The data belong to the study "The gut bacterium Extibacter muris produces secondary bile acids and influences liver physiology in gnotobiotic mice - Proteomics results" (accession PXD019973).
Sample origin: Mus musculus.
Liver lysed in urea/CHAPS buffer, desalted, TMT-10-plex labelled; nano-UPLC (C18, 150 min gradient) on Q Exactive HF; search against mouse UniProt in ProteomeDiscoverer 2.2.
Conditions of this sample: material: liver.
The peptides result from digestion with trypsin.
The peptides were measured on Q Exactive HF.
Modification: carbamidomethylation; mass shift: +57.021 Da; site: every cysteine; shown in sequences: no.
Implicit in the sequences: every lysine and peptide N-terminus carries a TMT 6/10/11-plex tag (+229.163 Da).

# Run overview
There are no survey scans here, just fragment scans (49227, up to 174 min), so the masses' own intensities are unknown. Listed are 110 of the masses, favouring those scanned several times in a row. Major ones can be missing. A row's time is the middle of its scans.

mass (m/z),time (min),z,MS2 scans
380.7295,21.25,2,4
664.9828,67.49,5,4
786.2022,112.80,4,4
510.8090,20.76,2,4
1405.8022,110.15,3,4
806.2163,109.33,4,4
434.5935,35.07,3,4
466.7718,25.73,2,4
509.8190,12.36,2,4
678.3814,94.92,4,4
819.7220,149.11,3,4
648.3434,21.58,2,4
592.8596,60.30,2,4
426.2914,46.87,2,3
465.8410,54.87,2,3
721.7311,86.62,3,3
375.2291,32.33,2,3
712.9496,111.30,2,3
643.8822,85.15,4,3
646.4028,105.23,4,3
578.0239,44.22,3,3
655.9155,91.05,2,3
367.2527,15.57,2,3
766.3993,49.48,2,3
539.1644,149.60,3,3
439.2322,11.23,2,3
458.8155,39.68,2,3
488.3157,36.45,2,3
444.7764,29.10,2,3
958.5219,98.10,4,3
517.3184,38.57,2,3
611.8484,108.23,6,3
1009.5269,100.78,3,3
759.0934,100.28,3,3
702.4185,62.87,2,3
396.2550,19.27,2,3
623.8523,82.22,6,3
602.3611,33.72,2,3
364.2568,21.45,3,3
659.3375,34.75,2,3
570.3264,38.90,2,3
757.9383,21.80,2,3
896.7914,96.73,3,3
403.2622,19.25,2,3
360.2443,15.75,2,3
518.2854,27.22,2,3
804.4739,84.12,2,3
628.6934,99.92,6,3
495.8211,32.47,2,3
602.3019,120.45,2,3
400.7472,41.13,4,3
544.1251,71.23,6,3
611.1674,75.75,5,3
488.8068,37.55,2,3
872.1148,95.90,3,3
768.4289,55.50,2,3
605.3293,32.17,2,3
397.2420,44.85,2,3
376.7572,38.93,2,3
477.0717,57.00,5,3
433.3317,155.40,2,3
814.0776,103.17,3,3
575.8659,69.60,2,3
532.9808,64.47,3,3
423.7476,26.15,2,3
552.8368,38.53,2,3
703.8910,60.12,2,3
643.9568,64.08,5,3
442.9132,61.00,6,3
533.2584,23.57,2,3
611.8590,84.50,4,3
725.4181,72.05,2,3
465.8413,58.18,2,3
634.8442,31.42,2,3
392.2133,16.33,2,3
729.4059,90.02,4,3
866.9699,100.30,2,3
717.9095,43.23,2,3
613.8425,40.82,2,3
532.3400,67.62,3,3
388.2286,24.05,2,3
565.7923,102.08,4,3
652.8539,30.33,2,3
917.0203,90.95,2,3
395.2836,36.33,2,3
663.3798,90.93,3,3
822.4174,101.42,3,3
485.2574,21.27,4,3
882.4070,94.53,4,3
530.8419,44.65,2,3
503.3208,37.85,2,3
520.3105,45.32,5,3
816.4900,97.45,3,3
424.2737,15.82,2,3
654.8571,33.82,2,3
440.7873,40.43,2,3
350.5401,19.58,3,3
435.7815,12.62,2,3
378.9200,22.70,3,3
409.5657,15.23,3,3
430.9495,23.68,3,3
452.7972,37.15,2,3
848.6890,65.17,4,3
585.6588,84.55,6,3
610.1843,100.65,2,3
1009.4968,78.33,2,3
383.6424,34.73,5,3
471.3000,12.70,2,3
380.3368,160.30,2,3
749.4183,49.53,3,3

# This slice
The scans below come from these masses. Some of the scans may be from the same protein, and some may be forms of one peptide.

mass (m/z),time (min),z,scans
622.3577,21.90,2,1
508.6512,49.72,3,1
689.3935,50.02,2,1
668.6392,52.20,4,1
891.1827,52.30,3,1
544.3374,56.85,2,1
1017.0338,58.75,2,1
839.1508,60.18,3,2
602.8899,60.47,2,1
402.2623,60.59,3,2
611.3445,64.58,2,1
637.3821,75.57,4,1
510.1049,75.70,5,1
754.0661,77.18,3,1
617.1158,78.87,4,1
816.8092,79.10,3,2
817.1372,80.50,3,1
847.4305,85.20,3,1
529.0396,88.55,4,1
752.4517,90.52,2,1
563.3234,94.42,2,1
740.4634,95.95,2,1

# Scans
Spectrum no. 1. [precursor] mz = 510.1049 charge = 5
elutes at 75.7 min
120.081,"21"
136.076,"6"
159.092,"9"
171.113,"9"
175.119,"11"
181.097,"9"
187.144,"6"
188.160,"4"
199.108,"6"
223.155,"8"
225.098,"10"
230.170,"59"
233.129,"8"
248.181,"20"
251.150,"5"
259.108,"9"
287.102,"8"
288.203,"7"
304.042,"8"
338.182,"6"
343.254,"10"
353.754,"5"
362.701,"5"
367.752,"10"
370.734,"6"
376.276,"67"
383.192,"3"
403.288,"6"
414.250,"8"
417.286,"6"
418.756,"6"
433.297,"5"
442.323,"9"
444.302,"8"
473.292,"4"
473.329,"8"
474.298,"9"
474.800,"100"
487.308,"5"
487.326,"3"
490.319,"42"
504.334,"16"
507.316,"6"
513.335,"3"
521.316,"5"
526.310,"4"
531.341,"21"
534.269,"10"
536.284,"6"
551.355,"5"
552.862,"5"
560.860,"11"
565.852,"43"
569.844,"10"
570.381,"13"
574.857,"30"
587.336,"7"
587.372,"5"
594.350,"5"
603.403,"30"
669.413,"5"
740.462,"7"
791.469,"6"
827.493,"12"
Candidate: FKVDLSPYPTISHINK (very strong)
From: Maleylacetoacetate isomerase (Gstz1, Q9WVL0)
Peak labels: [(120.08, "F immonium"), (136.08, "Y immonium"), (171.11, "int(PT-CO)"), (181.10, "int(PT-H2O)"), (199.11, "int(PT)"), (223.16, "int(HI-CO)"), (225.10, "int(SH)"), (230.17, "tag ion"), (251.15, "int(HI)"), (338.18, "int(ISH)"), (367.75, "b2²⁺"), (370.73, "y4²⁺"), (376.28, "y1"), (414.25, "y5²⁺"), (417.29, "b3²⁺"), (473.29, "y2-NH3"), (474.80, "b4²⁺"), (490.32, "y2"), (521.32, "y7²⁺"), (531.34, "b5²⁺"), (536.28, "int(PTISH)"), (565.85, "b6-H2O²⁺"), (569.84, "y8²⁺"), (574.86, "b6²⁺"), (603.40, "y3"), (740.46, "y4"), (827.49, "y5")]

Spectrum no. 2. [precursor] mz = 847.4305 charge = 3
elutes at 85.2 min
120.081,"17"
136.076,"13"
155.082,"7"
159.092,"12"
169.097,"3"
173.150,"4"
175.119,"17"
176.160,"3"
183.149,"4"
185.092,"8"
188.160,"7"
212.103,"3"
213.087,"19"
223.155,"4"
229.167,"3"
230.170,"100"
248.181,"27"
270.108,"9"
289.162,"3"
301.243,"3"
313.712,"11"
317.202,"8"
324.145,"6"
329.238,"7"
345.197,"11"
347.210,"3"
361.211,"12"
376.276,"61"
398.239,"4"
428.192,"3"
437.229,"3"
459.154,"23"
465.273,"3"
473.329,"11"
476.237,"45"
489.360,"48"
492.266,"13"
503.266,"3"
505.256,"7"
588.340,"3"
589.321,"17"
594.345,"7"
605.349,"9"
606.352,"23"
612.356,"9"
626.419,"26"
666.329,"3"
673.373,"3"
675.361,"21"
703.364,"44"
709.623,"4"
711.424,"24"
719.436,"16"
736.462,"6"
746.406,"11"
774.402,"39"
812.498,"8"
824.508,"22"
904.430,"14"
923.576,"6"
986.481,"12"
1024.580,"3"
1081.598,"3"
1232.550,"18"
Candidate: MDINAPDMDVQGPDWHLK (very strong)
From: AHNAK nucleoprotein (Ahnak, E9Q616)
Peak labels: [(155.08, "int(GP)"), (159.09, "W immonium"), (169.10, "int(AP)"), (185.09, "int(PD-CO)"), (213.09, "int(PD)"), (230.17, "tag ion"), (270.11, "int(GPD)"), (313.71, "y3²⁺"), (324.15, "int(WH)"), (361.21, "b1"), (376.28, "y1"), (398.24, "y4-NH3²⁺"), (437.23, "int(WHL)"), (459.15, "int(PDMD)"), (476.24, "b2"), (489.36, "y2"), (589.32, "b3"), (626.42, "y3"), (703.36, "b4"), (746.41, "a5"), (774.40, "b5"), (812.50, "y4"), (986.48, "b7"), (1024.58, "y6"), (1081.60, "y7"), (1232.55, "b9")]

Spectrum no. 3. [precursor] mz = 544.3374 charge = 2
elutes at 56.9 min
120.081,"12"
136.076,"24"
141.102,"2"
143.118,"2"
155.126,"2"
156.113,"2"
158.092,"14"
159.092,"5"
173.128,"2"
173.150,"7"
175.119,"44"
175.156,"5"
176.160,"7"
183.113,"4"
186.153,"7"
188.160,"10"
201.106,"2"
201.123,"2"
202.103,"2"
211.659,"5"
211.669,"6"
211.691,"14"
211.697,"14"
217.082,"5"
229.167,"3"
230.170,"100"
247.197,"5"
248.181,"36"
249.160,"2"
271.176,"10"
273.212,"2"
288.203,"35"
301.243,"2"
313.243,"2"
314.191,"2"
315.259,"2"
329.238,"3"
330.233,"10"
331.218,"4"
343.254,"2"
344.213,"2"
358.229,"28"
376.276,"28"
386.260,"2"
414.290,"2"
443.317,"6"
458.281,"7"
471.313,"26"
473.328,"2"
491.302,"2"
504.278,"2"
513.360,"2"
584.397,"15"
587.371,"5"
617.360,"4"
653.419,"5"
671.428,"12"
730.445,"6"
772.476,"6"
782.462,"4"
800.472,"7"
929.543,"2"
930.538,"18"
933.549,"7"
Candidate: QIISELR (very strong)
From: Cytochrome P450 7B1 (Cyp7b1, Q60991)
Peak labels: [(158.09, "y1-NH3"), (175.12, "y1"), (230.17, "tag ion"), (271.18, "y2-NH3"), (288.20, "y2"), (330.23, "a1"), (358.23, "b1"), (443.32, "a2"), (471.31, "b2"), (504.28, "y4"), (584.40, "b3"), (617.36, "y5"), (653.42, "b4-H2O"), (671.43, "b4"), (730.45, "y6"), (772.48, "a5"), (782.46, "b5-H2O"), (800.47, "b5")]

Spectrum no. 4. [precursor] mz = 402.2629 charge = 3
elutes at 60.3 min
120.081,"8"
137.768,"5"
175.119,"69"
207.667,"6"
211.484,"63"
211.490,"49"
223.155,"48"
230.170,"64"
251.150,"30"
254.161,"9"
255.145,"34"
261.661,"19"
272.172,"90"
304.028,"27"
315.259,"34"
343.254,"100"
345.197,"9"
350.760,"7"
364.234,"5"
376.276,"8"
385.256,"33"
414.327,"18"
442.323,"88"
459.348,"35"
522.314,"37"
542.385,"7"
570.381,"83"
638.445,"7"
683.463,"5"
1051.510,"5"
Candidate: LVQIHIPR (very strong)
From: Alpha-1-antitrypsin 1-2 (Serpina1b, P22599)
Peak labels: [(175.12, "y1"), (223.16, "int(IH-CO)"), (230.17, "tag ion"), (251.15, "int(IH)"), (254.16, "y2-H2O"), (255.15, "y2-NH3"), (261.66, "y4²⁺"), (272.17, "y2"), (315.26, "a1"), (343.25, "b1"), (364.23, "int(IHI)"), (385.26, "y3"), (414.33, "a2"), (442.32, "b2"), (522.31, "y4"), (542.39, "a3"), (570.38, "b3"), (683.46, "b4")]

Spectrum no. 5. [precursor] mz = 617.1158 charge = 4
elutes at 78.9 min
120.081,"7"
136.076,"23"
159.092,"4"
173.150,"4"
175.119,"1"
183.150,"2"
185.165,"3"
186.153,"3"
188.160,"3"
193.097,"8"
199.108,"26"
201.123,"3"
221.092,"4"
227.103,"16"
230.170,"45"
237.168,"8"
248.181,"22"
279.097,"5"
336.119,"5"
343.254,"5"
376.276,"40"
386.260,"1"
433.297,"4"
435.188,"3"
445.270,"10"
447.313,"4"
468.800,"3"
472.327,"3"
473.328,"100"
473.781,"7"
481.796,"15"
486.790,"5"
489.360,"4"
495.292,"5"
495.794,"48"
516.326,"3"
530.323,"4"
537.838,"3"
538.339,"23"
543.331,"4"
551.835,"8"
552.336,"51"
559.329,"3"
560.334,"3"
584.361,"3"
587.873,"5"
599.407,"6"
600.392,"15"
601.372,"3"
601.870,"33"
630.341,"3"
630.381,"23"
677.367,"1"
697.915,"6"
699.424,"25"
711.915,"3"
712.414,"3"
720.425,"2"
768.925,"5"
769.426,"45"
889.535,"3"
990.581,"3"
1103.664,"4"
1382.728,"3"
Candidate: unknown

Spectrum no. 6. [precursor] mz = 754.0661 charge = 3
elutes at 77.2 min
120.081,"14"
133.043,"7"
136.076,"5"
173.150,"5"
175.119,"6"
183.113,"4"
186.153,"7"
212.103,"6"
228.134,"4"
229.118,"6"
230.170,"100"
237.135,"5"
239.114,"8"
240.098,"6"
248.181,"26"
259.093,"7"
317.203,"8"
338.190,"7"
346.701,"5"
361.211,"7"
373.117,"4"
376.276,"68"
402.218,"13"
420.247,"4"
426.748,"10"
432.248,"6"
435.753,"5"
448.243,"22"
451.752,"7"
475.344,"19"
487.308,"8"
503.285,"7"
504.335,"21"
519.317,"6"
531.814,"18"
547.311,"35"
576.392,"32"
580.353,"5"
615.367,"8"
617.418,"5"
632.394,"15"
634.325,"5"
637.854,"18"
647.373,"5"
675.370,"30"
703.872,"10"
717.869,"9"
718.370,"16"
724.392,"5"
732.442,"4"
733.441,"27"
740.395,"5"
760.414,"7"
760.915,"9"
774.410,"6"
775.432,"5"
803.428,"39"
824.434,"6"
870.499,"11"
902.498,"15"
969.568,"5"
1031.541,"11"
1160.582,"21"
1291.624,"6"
Candidate: SMVQQVEEMVHTQQK (very strong)
From: Palmdelphin (Palmd, Q9JHU2)
Peak labels: [(228.13, "int(VQ)"), (229.12, "int(VE)"), (230.17, "tag ion"), (237.14, "int(VH)"), (239.11, "int(HT)"), (259.09, "int(EE)"), (317.20, "b1"), (376.28, "y1"), (420.25, "a2"), (426.75, "y5-H2O²⁺"), (435.75, "y5²⁺"), (448.24, "b2"), (487.31, "y2-NH3"), (504.34, "y2"), (519.32, "a3"), (547.31, "b3"), (615.37, "y3-NH3"), (632.39, "y3"), (647.37, "a4"), (675.37, "b4"), (733.44, "y4"), (775.43, "a5"), (803.43, "b5"), (870.50, "y5"), (902.50, "b6"), (969.57, "y6"), (1031.54, "b7"), (1160.58, "b8"), (1291.62, "b9")]

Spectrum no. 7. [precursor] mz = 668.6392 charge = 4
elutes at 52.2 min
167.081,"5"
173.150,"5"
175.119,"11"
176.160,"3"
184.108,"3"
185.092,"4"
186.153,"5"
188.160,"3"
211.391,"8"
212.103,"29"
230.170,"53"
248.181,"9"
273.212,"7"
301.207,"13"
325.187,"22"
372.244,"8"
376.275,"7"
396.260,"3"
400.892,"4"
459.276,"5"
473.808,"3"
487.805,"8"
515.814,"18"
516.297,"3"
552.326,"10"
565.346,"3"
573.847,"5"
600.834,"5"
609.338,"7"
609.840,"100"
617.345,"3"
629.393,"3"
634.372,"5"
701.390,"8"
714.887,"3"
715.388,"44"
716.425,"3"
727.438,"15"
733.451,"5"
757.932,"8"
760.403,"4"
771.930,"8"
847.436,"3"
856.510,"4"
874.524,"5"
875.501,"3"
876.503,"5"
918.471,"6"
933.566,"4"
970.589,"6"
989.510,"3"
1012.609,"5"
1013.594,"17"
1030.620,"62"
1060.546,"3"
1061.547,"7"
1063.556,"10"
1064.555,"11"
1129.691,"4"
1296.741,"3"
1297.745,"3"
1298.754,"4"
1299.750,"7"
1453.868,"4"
Candidate: AASGTKEDPNLVPSISNKR (very strong)
From: Cytochrome c oxidase subunit 5B, mitochondrial (Cox5b, P19536)
Peak labels: [(167.08, "int(PS-H2O)"), (175.12, "y1"), (184.11, "int(PN-CO)"), (185.09, "int(PS)"), (212.10, "int(PN)"), (230.17, "tag ion"), (273.21, "a1"), (301.21, "b1"), (325.19, "int(PNL)"), (372.24, "b2"), (459.28, "b3"), (487.81, "b6²⁺"), (515.81, "y7²⁺"), (516.30, "b4"), (552.33, "b7²⁺"), (565.35, "y8²⁺"), (600.83, "b8-H2O²⁺"), (609.84, "b8²⁺"), (617.35, "b5"), (629.39, "y3-NH3"), (715.39, "b10²⁺"), (716.43, "y4-NH3"), (727.44, "y11²⁺"), (733.45, "y4"), (771.93, "b11²⁺"), (856.51, "int(PSISNK)"), (933.57, "y6"), (1012.61, "y7-H2O"), (1013.59, "y7-NH3"), (1030.62, "y7"), (1129.69, "y8"), (1453.87, "y11")]

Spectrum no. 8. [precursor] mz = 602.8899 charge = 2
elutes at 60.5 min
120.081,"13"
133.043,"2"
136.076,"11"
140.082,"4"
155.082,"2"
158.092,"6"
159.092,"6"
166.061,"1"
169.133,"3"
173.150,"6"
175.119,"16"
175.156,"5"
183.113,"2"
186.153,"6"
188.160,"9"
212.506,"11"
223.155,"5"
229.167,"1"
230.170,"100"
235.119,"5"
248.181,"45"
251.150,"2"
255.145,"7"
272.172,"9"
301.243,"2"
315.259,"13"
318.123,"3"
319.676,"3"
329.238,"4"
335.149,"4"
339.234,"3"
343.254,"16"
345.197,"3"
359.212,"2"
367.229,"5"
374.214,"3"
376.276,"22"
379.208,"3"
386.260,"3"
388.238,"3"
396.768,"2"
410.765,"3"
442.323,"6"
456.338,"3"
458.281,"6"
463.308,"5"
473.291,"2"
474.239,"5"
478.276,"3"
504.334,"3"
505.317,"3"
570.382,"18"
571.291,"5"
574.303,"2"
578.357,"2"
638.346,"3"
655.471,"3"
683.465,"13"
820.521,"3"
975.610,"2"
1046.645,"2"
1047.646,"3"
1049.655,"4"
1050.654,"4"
Same neutral mass as scan 4, in a different charge state and at about the same time. Shared peaks include that scan's b1, b2, b3, b4, y1 and y2.
Candidate: LVQIHIPR (very strong)
From: Alpha-1-antitrypsin 1-2 (Serpina1b, P22599)
Peak labels: [(158.09, "y1-NH3"), (175.12, "y1"), (230.17, "tag ion"), (255.15, "y2-NH3"), (272.17, "y2"), (315.26, "a1"), (343.25, "b1"), (379.21, "int(QIH)"), (410.77, "b5²⁺"), (442.32, "b2"), (478.28, "int(VQIH)"), (570.38, "b3"), (655.47, "a4"), (683.47, "b4"), (820.52, "b5")]

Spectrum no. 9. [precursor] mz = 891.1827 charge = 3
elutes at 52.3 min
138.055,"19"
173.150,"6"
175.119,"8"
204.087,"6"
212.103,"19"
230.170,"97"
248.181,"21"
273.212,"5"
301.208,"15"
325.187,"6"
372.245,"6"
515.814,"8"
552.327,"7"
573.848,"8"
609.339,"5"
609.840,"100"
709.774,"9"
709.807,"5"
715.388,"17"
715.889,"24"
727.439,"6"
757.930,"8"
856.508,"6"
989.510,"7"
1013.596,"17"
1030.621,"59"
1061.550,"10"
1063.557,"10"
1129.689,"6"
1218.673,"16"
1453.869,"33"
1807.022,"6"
The same neutral mass as scan 7, at another charge and at about the same time. The peaks in common include that scan's b8²⁺, b10²⁺, y1, y7, y7²⁺, y8, y11 and y11²⁺.
Candidate: AASGTKEDPNLVPSISNKR (strong)
From: Cytochrome c oxidase subunit 5B, mitochondrial (Cox5b, P19536)
Peak labels: [(175.12, "y1"), (212.10, "int(PN)"), (230.17, "tag ion"), (273.21, "a1"), (301.21, "b1"), (325.19, "int(PNL)"), (372.25, "b2"), (515.81, "y7²⁺"), (552.33, "b7²⁺"), (609.84, "b8²⁺"), (715.39, "b10²⁺"), (715.89, "b10²⁺ isotope"), (727.44, "y11²⁺"), (856.51, "int(PSISNK)"), (1013.60, "y7-NH3"), (1030.62, "y7"), (1129.69, "y8"), (1218.67, "b8"), (1453.87, "y11")]

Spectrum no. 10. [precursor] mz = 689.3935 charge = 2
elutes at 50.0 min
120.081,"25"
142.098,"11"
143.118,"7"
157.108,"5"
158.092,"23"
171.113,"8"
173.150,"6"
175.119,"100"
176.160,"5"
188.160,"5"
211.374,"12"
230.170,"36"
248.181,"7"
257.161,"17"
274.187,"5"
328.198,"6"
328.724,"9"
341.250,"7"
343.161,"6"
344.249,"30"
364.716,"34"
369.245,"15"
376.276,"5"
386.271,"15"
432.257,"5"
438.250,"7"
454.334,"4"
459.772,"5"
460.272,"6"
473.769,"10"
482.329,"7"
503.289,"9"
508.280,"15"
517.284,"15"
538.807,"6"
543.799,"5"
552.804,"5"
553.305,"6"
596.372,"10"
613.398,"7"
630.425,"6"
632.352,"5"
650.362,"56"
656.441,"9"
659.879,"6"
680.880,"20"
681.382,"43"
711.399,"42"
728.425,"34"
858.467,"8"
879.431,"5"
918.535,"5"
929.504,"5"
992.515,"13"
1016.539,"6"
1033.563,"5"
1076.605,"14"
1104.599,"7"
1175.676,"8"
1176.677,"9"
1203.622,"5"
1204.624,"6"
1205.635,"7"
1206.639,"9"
Candidate: RLNDFASAVR (very strong)
From: Cytochrome c oxidase subunit 5A, mitochondrial (Cox5a, P12787)
Peak labels: [(120.08, "F immonium"), (143.12, "int(AV-CO)"), (157.11, "y1-H2O"), (158.09, "y1-NH3"), (171.11, "int(AV)"), (175.12, "y1"), (230.17, "tag ion"), (257.16, "y2-NH3"), (274.19, "y2"), (328.20, "y3-NH3"), (343.16, "int(LND)"), (386.27, "b1"), (432.26, "y4"), (438.25, "b5²⁺"), (473.77, "b6²⁺"), (482.33, "b2-NH3"), (503.29, "y5"), (508.28, "b7-H2O²⁺"), (517.28, "b7²⁺"), (543.80, "b8-H2O²⁺"), (552.80, "b8²⁺"), (553.31, "b8²⁺ isotope"), (596.37, "b3-NH3"), (613.40, "b3"), (632.35, "y6-H2O"), (650.36, "y6"), (680.88, "precursor-NH3²⁺"), (711.40, "b4-NH3"), (728.43, "b4"), (858.47, "b5-NH3"), (879.43, "y8"), (929.50, "b6-NH3"), (992.52, "y9"), (1016.54, "b7-NH3"), (1033.56, "b7"), (1076.61, "a8"), (1104.60, "b8")]

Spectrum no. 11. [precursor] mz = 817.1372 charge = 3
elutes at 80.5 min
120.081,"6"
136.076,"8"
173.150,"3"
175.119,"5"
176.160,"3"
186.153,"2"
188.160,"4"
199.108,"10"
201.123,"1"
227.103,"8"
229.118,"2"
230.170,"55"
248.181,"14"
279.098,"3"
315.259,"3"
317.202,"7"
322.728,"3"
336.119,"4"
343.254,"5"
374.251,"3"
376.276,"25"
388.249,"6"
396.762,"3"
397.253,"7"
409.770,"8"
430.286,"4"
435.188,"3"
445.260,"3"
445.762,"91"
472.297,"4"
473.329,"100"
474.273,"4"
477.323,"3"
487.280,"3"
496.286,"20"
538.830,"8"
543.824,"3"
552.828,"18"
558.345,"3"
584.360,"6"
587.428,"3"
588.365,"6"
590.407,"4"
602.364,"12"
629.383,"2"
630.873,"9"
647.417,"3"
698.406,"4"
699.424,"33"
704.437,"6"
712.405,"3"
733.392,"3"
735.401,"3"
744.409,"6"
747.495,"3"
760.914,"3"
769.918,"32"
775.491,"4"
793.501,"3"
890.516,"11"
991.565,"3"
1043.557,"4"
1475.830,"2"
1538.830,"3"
Candidate: KGMN(deam)TLVGYDLVPEPK (very strong)
From: Cytochrome c oxidase subunit 5A, mitochondrial (Cox5a, P12787)
Peak labels: [(136.08, "Y immonium"), (199.11, "int(PE-CO)"), (201.12, "int(DL-CO)"), (227.10, "int(PE)"), (229.12, "int(DL)"), (230.17, "tag ion"), (279.10, "int(YD)"), (322.73, "b2²⁺"), (336.12, "int(GYD)"), (376.28, "y1"), (388.25, "b3²⁺"), (435.19, "int(VGYD)"), (445.76, "b4²⁺"), (473.33, "y2"), (487.28, "b5-H2O²⁺"), (496.29, "b5²⁺"), (543.82, "b6-H2O²⁺"), (552.83, "b6²⁺"), (584.36, "y3-H2O"), (587.43, "b1"), (630.87, "b8²⁺"), (699.42, "y4"), (712.41, "b9²⁺"), (747.50, "a3"), (760.91, "b10-H2O²⁺"), (769.92, "b10²⁺"), (775.49, "b3"), (890.52, "b4"), (991.57, "b5"), (1538.83, "b10")]

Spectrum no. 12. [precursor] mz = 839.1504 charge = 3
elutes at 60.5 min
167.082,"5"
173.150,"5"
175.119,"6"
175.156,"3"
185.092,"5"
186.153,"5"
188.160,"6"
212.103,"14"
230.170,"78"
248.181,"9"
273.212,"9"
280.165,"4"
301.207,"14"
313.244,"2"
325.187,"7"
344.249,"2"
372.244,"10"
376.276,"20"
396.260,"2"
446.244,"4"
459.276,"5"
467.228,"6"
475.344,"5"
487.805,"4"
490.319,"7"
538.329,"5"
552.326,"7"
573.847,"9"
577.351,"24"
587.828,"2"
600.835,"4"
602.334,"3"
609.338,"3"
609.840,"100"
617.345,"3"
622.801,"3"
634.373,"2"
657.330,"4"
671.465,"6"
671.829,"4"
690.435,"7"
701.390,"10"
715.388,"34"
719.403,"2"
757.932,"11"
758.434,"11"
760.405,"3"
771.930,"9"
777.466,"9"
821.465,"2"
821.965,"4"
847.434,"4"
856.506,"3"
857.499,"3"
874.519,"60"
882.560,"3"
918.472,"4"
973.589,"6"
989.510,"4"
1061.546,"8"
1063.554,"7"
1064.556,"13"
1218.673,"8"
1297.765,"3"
Against scan 9, this peptide measures about 156.10 Da lighter. The peaks in common include scan 9's b1, b2, b7²⁺, b8, b8²⁺ and b10²⁺. Shifted by that mass: scan 9's y7 to 874.52 (y6 here), y8 to 973.59 (y7 here), y11 to 1297.77 (y10 here).
Candidate: AASGTKEDPNLVPSISNK (very strong)
From: Cytochrome c oxidase subunit 5B, mitochondrial (Cox5b, P19536)
Peak labels: [(167.08, "int(PS-H2O)"), (185.09, "int(PS)"), (212.10, "int(PN)"), (230.17, "tag ion"), (273.21, "a1"), (301.21, "b1"), (325.19, "int(PNL)"), (344.25, "a2"), (372.24, "b2"), (376.28, "y1"), (459.28, "b3"), (487.81, "b6²⁺"), (490.32, "y2"), (552.33, "b7²⁺"), (577.35, "y3"), (600.84, "b8-H2O²⁺"), (602.33, "int(KED)"), (609.84, "b8²⁺"), (617.35, "b5"), (690.44, "y4"), (715.39, "b10²⁺"), (771.93, "b11²⁺"), (777.47, "y5"), (821.47, "b12²⁺"), (856.51, "y6-H2O"), (857.50, "y6-NH3"), (874.52, "y6"), (973.59, "y7"), (1218.67, "b8"), (1297.77, "y10")]

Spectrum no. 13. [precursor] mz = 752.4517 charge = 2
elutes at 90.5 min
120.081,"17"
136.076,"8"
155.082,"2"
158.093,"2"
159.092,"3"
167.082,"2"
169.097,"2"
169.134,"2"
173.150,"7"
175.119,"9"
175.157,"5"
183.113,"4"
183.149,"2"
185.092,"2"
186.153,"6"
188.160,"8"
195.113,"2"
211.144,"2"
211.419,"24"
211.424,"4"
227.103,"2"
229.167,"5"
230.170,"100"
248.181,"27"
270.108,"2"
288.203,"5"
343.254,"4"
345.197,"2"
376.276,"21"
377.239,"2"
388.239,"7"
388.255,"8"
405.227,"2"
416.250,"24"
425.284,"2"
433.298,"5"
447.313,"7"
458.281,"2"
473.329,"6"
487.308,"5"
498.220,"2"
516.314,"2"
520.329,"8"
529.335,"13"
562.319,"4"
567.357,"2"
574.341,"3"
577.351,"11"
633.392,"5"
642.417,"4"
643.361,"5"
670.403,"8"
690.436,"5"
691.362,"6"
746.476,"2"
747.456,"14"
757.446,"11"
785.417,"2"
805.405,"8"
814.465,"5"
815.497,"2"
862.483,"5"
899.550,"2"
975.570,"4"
Candidate: WLLDGIGSGK (very strong)
From: Palmdelphin (Palmd, Q9JHU2)
Peak labels: [(159.09, "W immonium"), (230.17, "tag ion"), (376.28, "y1"), (388.26, "a1"), (416.25, "b1"), (433.30, "y2"), (520.33, "y3"), (529.34, "b2"), (577.35, "y4"), (642.42, "b3"), (690.44, "y5"), (747.46, "y6"), (757.45, "b4"), (814.47, "b5"), (862.48, "y7"), (975.57, "y8")]

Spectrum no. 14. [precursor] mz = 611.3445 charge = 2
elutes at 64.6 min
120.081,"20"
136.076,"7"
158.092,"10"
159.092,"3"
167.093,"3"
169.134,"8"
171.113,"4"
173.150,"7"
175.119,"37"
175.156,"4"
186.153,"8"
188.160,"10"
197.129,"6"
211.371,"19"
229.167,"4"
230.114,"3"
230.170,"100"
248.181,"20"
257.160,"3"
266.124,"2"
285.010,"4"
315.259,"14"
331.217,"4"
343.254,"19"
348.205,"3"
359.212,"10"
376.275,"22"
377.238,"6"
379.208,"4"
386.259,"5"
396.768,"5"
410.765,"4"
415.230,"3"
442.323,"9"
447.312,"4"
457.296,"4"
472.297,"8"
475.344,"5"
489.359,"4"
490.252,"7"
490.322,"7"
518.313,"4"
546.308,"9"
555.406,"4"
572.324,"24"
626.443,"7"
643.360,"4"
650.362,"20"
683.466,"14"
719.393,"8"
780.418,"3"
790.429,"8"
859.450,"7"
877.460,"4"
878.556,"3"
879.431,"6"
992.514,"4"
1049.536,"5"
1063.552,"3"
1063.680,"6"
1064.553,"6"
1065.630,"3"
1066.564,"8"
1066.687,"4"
Relative to scan 10, this peptide measures about 156.10 Da lighter. Recurring here: scan 10's y1, y6 and y8. Moved by the same mass: scan 10's b3 to 457.30 (b2 here), b4 to 572.32 (b3 here), b7 to 877.46 (b6 here).
Candidate: LNDFASAVR (very strong)
From: Cytochrome c oxidase subunit 5A, mitochondrial (Cox5a, P12787)
Peak labels: [(120.08, "F immonium"), (158.09, "y1-NH3"), (175.12, "y1"), (230.11, "int(ASA)"), (230.17, "tag ion"), (257.16, "y2-NH3"), (315.26, "a1"), (343.25, "b1"), (415.23, "y4-NH3"), (457.30, "b2"), (572.32, "b3"), (650.36, "y6"), (719.39, "b4"), (790.43, "b5"), (859.45, "b6-H2O"), (877.46, "b6"), (879.43, "y8")]

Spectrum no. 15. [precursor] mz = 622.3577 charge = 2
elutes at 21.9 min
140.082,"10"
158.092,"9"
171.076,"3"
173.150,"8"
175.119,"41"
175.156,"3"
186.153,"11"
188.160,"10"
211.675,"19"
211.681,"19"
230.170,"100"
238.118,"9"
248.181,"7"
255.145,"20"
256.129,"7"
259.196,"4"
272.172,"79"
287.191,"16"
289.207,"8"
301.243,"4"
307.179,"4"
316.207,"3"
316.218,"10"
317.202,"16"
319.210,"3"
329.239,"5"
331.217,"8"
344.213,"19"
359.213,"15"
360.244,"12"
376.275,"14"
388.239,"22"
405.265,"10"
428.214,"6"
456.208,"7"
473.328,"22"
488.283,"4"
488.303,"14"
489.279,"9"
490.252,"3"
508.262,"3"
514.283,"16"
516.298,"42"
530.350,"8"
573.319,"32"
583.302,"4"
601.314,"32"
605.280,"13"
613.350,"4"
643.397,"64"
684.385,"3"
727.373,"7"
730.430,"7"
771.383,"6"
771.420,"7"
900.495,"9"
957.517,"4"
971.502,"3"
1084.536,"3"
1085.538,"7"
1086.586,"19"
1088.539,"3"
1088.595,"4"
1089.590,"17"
Candidate: GGP(ox)GSP(ox)GPK (moderate)
From: Collagen alpha-1(III) chain (Col3a1, P08121), if the peptide is right
Peak labels: [(230.17, "tag ion"), (259.20, "a1"), (287.19, "b1"), (316.22, "a2"), (344.21, "b2"), (376.28, "y1"), (473.33, "y2"), (514.28, "b4"), (530.35, "y3"), (573.32, "a5"), (583.30, "b5-H2O"), (601.31, "b5"), (613.35, "precursor-H2O²⁺"), (643.40, "y4"), (730.43, "y5"), (771.38, "b7"), (900.50, "y7"), (957.52, "y8")]

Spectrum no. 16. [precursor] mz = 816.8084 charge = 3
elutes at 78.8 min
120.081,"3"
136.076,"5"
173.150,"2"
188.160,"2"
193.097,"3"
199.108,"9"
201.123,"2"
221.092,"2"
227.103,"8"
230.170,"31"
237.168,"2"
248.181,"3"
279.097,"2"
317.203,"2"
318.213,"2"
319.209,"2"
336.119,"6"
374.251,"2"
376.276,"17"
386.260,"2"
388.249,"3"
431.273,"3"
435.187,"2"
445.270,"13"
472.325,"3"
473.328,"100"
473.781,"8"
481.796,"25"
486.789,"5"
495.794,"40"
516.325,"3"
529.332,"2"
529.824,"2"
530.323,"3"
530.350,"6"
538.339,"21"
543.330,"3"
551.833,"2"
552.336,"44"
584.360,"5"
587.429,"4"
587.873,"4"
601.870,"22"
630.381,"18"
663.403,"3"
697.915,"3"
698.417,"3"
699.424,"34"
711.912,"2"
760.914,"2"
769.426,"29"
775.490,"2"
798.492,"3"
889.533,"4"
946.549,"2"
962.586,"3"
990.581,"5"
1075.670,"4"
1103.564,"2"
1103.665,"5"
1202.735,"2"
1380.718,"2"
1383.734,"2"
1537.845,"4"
Relative to scan 11, this peptide measures about 0.99 Da lighter. Recurring here: that scan's b1, b3, b3²⁺, y1, y2 and y4. Shifted by that mass, divided by the ion's charge: that scan's b4 to 889.53, b4²⁺ to 445.27, b5 to 990.58, b5²⁺ to 495.79, b6²⁺ to 552.34.
Candidate: KGMNTLVGYDLVPEPK (very strong)
From: Cytochrome c oxidase subunit 5A, mitochondrial (Cox5a, P12787)
Peak labels: [(136.08, "Y immonium"), (193.10, "int(GY-CO)"), (199.11, "int(PE-CO)"), (221.09, "int(GY)"), (227.10, "int(PE)"), (230.17, "tag ion"), (237.17, "y2²⁺"), (279.10, "int(YD)"), (336.12, "int(GYD)"), (376.28, "y1"), (388.25, "b3²⁺"), (435.19, "int(VGYD)"), (445.27, "b4²⁺"), (473.33, "y2"), (486.79, "b5-H2O²⁺"), (495.79, "b5²⁺"), (543.33, "b6-H2O²⁺"), (552.34, "b6²⁺"), (584.36, "y3-H2O"), (587.43, "b1"), (601.87, "b7²⁺"), (630.38, "b8²⁺"), (699.42, "y4"), (711.91, "b9²⁺"), (760.91, "b10-NH3²⁺"), (769.43, "b10²⁺"), (775.49, "b3"), (798.49, "y5"), (889.53, "b4"), (962.59, "a5"), (990.58, "b5"), (1075.67, "a6"), (1103.67, "b6"), (1202.74, "b7"), (1537.85, "b10")]

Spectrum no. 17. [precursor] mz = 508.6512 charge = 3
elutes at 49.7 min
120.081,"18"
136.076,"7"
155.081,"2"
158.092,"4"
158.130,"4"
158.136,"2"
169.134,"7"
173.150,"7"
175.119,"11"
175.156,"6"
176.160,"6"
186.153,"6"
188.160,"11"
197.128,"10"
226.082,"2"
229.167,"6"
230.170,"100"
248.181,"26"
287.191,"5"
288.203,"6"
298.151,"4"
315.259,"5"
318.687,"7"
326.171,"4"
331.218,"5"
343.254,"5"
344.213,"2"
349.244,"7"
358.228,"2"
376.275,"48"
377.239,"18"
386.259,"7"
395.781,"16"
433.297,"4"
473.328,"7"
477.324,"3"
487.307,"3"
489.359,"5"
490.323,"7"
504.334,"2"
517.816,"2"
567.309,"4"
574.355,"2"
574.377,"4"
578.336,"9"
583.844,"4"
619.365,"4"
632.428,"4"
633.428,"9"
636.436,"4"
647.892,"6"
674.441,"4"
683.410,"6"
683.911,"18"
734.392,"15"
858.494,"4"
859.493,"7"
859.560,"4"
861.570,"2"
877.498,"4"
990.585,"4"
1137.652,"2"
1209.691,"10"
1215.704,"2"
Candidate: FIEDGKK (strong)
From: Cytochrome P450 7B1 (Cyp7b1, Q60991)
Peak labels: [(120.08, "F immonium"), (230.17, "tag ion"), (349.24, "a1"), (376.28, "y1"), (377.24, "b1"), (395.78, "y3²⁺"), (490.32, "b2"), (517.82, "y5²⁺"), (574.36, "y6²⁺"), (619.37, "b3"), (734.39, "b4")]

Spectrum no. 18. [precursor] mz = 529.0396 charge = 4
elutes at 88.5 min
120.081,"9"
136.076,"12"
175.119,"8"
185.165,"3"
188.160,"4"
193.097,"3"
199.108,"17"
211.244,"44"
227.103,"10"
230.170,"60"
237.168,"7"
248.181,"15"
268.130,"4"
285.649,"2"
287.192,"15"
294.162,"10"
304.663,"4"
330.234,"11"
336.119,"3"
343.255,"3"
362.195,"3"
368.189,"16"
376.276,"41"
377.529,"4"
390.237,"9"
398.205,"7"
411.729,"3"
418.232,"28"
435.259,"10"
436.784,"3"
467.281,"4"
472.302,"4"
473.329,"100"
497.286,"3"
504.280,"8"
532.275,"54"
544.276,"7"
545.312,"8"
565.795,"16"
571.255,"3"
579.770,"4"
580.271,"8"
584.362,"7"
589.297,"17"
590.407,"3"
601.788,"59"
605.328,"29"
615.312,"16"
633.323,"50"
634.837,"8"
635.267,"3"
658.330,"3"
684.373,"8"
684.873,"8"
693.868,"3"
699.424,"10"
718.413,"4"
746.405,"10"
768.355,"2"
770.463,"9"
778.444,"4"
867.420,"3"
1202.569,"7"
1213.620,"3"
Against scan 16, the neutral mass is about 335.27 Da lighter. Shared peaks include scan 16's y1, y2, y2²⁺ and y4. Shifted by that mass: scan 16's b10 to 1202.57 (b9 here).
Candidate: GMNTLVGYDLVPEPK + a sodium ion in place of a proton (+21.982 Da) (site open) (strong)
From: Cytochrome c oxidase subunit 5A, mitochondrial (Cox5a, P12787)
Peak labels: [(136.08, "Y immonium"), (199.11, "int(PE-CO)"), (227.10, "int(PE)"), (230.17, "tag ion"), (237.17, "y2²⁺"), (287.19, "b1"), (376.28, "y1"), (390.24, "a2"), (418.23, "b2"), (473.33, "y2"), (504.28, "a3"), (532.28, "b3"), (584.36, "y3-H2O"), (605.33, "a4"), (615.31, "b4-H2O"), (633.32, "b4"), (634.84, "y9²⁺"), (684.37, "y10²⁺"), (684.87, "y10²⁺ isotope"), (699.42, "y4"), (718.41, "a5"), (746.41, "b5"), (1202.57, "b9")]

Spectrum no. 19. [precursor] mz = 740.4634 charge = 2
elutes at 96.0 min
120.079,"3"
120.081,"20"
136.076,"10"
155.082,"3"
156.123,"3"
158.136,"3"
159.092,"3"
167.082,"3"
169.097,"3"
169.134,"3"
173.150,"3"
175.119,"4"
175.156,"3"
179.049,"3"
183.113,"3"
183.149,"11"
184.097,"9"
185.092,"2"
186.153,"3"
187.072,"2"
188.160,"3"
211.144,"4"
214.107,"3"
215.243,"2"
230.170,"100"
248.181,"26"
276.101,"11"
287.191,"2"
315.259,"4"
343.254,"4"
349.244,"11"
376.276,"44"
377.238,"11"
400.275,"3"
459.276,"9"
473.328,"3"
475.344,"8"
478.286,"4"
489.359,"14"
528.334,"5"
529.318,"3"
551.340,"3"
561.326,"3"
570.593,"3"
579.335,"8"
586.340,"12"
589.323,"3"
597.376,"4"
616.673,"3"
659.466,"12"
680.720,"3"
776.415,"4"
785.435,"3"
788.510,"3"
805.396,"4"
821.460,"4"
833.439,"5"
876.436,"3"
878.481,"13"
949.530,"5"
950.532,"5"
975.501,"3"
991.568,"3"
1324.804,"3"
Candidate: FTTLEGLLK (very strong)
From: Zinc finger protein ZPR1 (Zpr1, Q62384)
Peak labels: [(120.08, "F immonium"), (230.17, "tag ion"), (349.24, "a1"), (376.28, "y1"), (377.24, "b1"), (478.29, "b2"), (489.36, "y2"), (551.34, "a3"), (561.33, "b3-H2O"), (579.34, "b3"), (659.47, "y4"), (788.51, "y5"), (821.46, "b5"), (878.48, "b6"), (991.57, "b7")]

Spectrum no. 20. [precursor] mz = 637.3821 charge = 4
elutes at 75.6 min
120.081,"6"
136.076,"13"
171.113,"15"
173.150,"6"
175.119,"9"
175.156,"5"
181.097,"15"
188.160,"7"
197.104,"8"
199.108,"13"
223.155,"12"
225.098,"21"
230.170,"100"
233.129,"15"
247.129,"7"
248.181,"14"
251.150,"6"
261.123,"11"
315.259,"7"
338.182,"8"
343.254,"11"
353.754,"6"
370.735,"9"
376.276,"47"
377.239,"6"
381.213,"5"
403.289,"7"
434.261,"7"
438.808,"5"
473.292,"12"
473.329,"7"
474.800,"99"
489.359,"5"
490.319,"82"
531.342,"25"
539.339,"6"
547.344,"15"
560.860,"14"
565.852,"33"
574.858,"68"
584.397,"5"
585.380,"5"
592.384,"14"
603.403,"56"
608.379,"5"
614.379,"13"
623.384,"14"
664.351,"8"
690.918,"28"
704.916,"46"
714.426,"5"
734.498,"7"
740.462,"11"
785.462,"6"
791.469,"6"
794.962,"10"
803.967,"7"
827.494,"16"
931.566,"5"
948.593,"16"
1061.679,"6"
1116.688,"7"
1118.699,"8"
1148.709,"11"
The same neutral mass as scan 1, in a different charge state and at about the same time. The peaks in common include scan 1's b5²⁺, b6²⁺, y1, y2, y3, y4, y4²⁺ and y5.
Candidate: FKVDLSPYPTISHINK (very strong)
From: Maleylacetoacetate isomerase (Gstz1, Q9WVL0)
Peak labels: [(120.08, "F immonium"), (136.08, "Y immonium"), (171.11, "int(PT-CO)"), (181.10, "int(PT-H2O)"), (197.10, "int(SH-CO)"), (199.11, "int(PT)"), (223.16, "int(HI-CO)"), (225.10, "int(SH)"), (230.17, "tag ion"), (233.13, "int(PY-CO)"), (251.15, "int(HI)"), (261.12, "int(PY)"), (338.18, "int(ISH)"), (370.74, "y4²⁺"), (376.28, "y1"), (377.24, "b1"), (473.29, "y2-NH3"), (474.80, "b4²⁺"), (490.32, "y2"), (531.34, "b5²⁺"), (565.85, "b6-H2O²⁺"), (574.86, "b6²⁺"), (603.40, "y3"), (614.38, "b7-H2O²⁺"), (623.38, "b7²⁺"), (704.92, "b8²⁺"), (734.50, "b2"), (740.46, "y4"), (794.96, "b10-H2O²⁺"), (803.97, "b10²⁺"), (827.49, "y5"), (931.57, "b4-NH3"), (948.59, "b4"), (1061.68, "b5"), (1148.71, "b6")]

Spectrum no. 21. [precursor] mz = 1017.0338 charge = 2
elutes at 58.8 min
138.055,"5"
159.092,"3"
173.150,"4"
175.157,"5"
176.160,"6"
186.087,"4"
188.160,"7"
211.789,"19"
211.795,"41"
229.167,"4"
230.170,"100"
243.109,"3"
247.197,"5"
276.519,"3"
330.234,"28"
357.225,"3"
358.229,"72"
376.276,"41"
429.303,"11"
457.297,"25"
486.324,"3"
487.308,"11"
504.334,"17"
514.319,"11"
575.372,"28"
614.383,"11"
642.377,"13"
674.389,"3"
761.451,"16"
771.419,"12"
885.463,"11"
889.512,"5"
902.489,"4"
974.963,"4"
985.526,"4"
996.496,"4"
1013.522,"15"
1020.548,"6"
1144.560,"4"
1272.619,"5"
Candidate: QVGQENQMQWAQK (very strong)
From: Maleylacetoacetate isomerase (Gstz1, Q9WVL0)
Peak labels: [(159.09, "W immonium"), (186.09, "int(GQ)"), (230.17, "tag ion"), (243.11, "int(NQ)"), (330.23, "a1"), (358.23, "b1"), (376.28, "y1"), (429.30, "a2"), (457.30, "b2"), (486.32, "a3"), (487.31, "y2-NH3"), (504.33, "y2"), (514.32, "b3"), (575.37, "y3"), (614.38, "a4"), (642.38, "b4"), (761.45, "y4"), (771.42, "b5"), (885.46, "b6"), (889.51, "y5"), (985.53, "a7"), (996.50, "b7-NH3"), (1013.52, "b7"), (1020.55, "y6"), (1144.56, "b8"), (1272.62, "b9")]

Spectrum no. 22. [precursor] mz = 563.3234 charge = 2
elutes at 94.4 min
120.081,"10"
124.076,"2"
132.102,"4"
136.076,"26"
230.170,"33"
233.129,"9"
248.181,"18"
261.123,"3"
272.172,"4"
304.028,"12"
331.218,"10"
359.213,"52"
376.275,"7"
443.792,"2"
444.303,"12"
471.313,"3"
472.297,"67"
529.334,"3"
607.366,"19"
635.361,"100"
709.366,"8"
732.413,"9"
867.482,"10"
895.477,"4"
Candidate: EIYPYVI (very strong)
From: Cytochrome c oxidase subunit 5A, mitochondrial (Cox5a, P12787)
Peak labels: [(132.10, "y1"), (136.08, "Y immonium"), (230.17, "tag ion"), (233.13, "int(YP-CO)"), (261.12, "int(YP)"), (331.22, "a1"), (359.21, "b1"), (444.30, "a2"), (472.30, "b2"), (607.37, "a3"), (635.36, "b3"), (732.41, "b4"), (867.48, "a5"), (895.48, "b5")]

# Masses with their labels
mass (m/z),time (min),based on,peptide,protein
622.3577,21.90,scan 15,GGP(ox)GSP(ox)GPK (uncertain),"Col3a1, if the peptide is right"
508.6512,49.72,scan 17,FIEDGKK,Cyp7b1
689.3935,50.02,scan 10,RLNDFASAVR,Cox5a
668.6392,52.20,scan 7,AASGTKEDPNLVPSISNKR,Cox5b
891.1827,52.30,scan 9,AASGTKEDPNLVPSISNKR,Cox5b
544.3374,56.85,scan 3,QIISELR,Cyp7b1
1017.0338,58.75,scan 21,QVGQENQMQWAQK,Gstz1
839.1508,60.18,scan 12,AASGTKEDPNLVPSISNK,Cox5b
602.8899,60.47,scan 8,LVQIHIPR,Serpina1b
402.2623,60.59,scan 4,LVQIHIPR,Serpina1b
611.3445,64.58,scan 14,LNDFASAVR,Cox5a
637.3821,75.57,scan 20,FKVDLSPYPTISHINK,Gstz1
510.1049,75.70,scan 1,FKVDLSPYPTISHINK,Gstz1
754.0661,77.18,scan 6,SMVQQVEEMVHTQQK,Palmd
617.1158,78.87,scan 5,unknown,-
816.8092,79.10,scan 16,KGMNTLVGYDLVPEPK,Cox5a
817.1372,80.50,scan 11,KGMN(deam)TLVGYDLVPEPK,Cox5a
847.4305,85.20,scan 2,MDINAPDMDVQGPDWHLK,Ahnak
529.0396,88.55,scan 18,GMNTLVGYDLVPEPK with a sodium ion in place of a proton (+21.982 Da); the site is not settled,Cox5a
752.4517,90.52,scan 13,WLLDGIGSGK,Palmd
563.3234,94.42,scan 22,EIYPYVI,Cox5a
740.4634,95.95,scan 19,FTTLEGLLK,Zpr1

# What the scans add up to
- Scans 1, 20 and 21: 2 peptides of Maleylacetoacetate isomerase (Gstz1, Q9WVL0). These scans cover residues 121-133 and 176-191 of its 216 residues.
- Scans 3 and 17: 2 peptides of Cytochrome P450 7B1 (Cyp7b1, Q60991). These scans cover residues 205-211 and 416-422 of its 507 residues.
- Scans 6 and 13: 2 peptides of Palmdelphin (Palmd, Q9JHU2). These scans cover residues 50-59 and 331-345 of its 551 residues.
- Scans 7, 9 and 12: 2 peptides of Cytochrome c oxidase subunit 5B, mitochondrial (Cox5b, P19536). These scans cover residues 68-86 of its 128 residues.
- Scans 10, 11, 14, 16, 18 and 22: 5 peptides of Cytochrome c oxidase subunit 5A, mitochondrial (Cox5a, P12787). These scans cover residues 68-83, 94-103 and 117-123 of its 146 residues.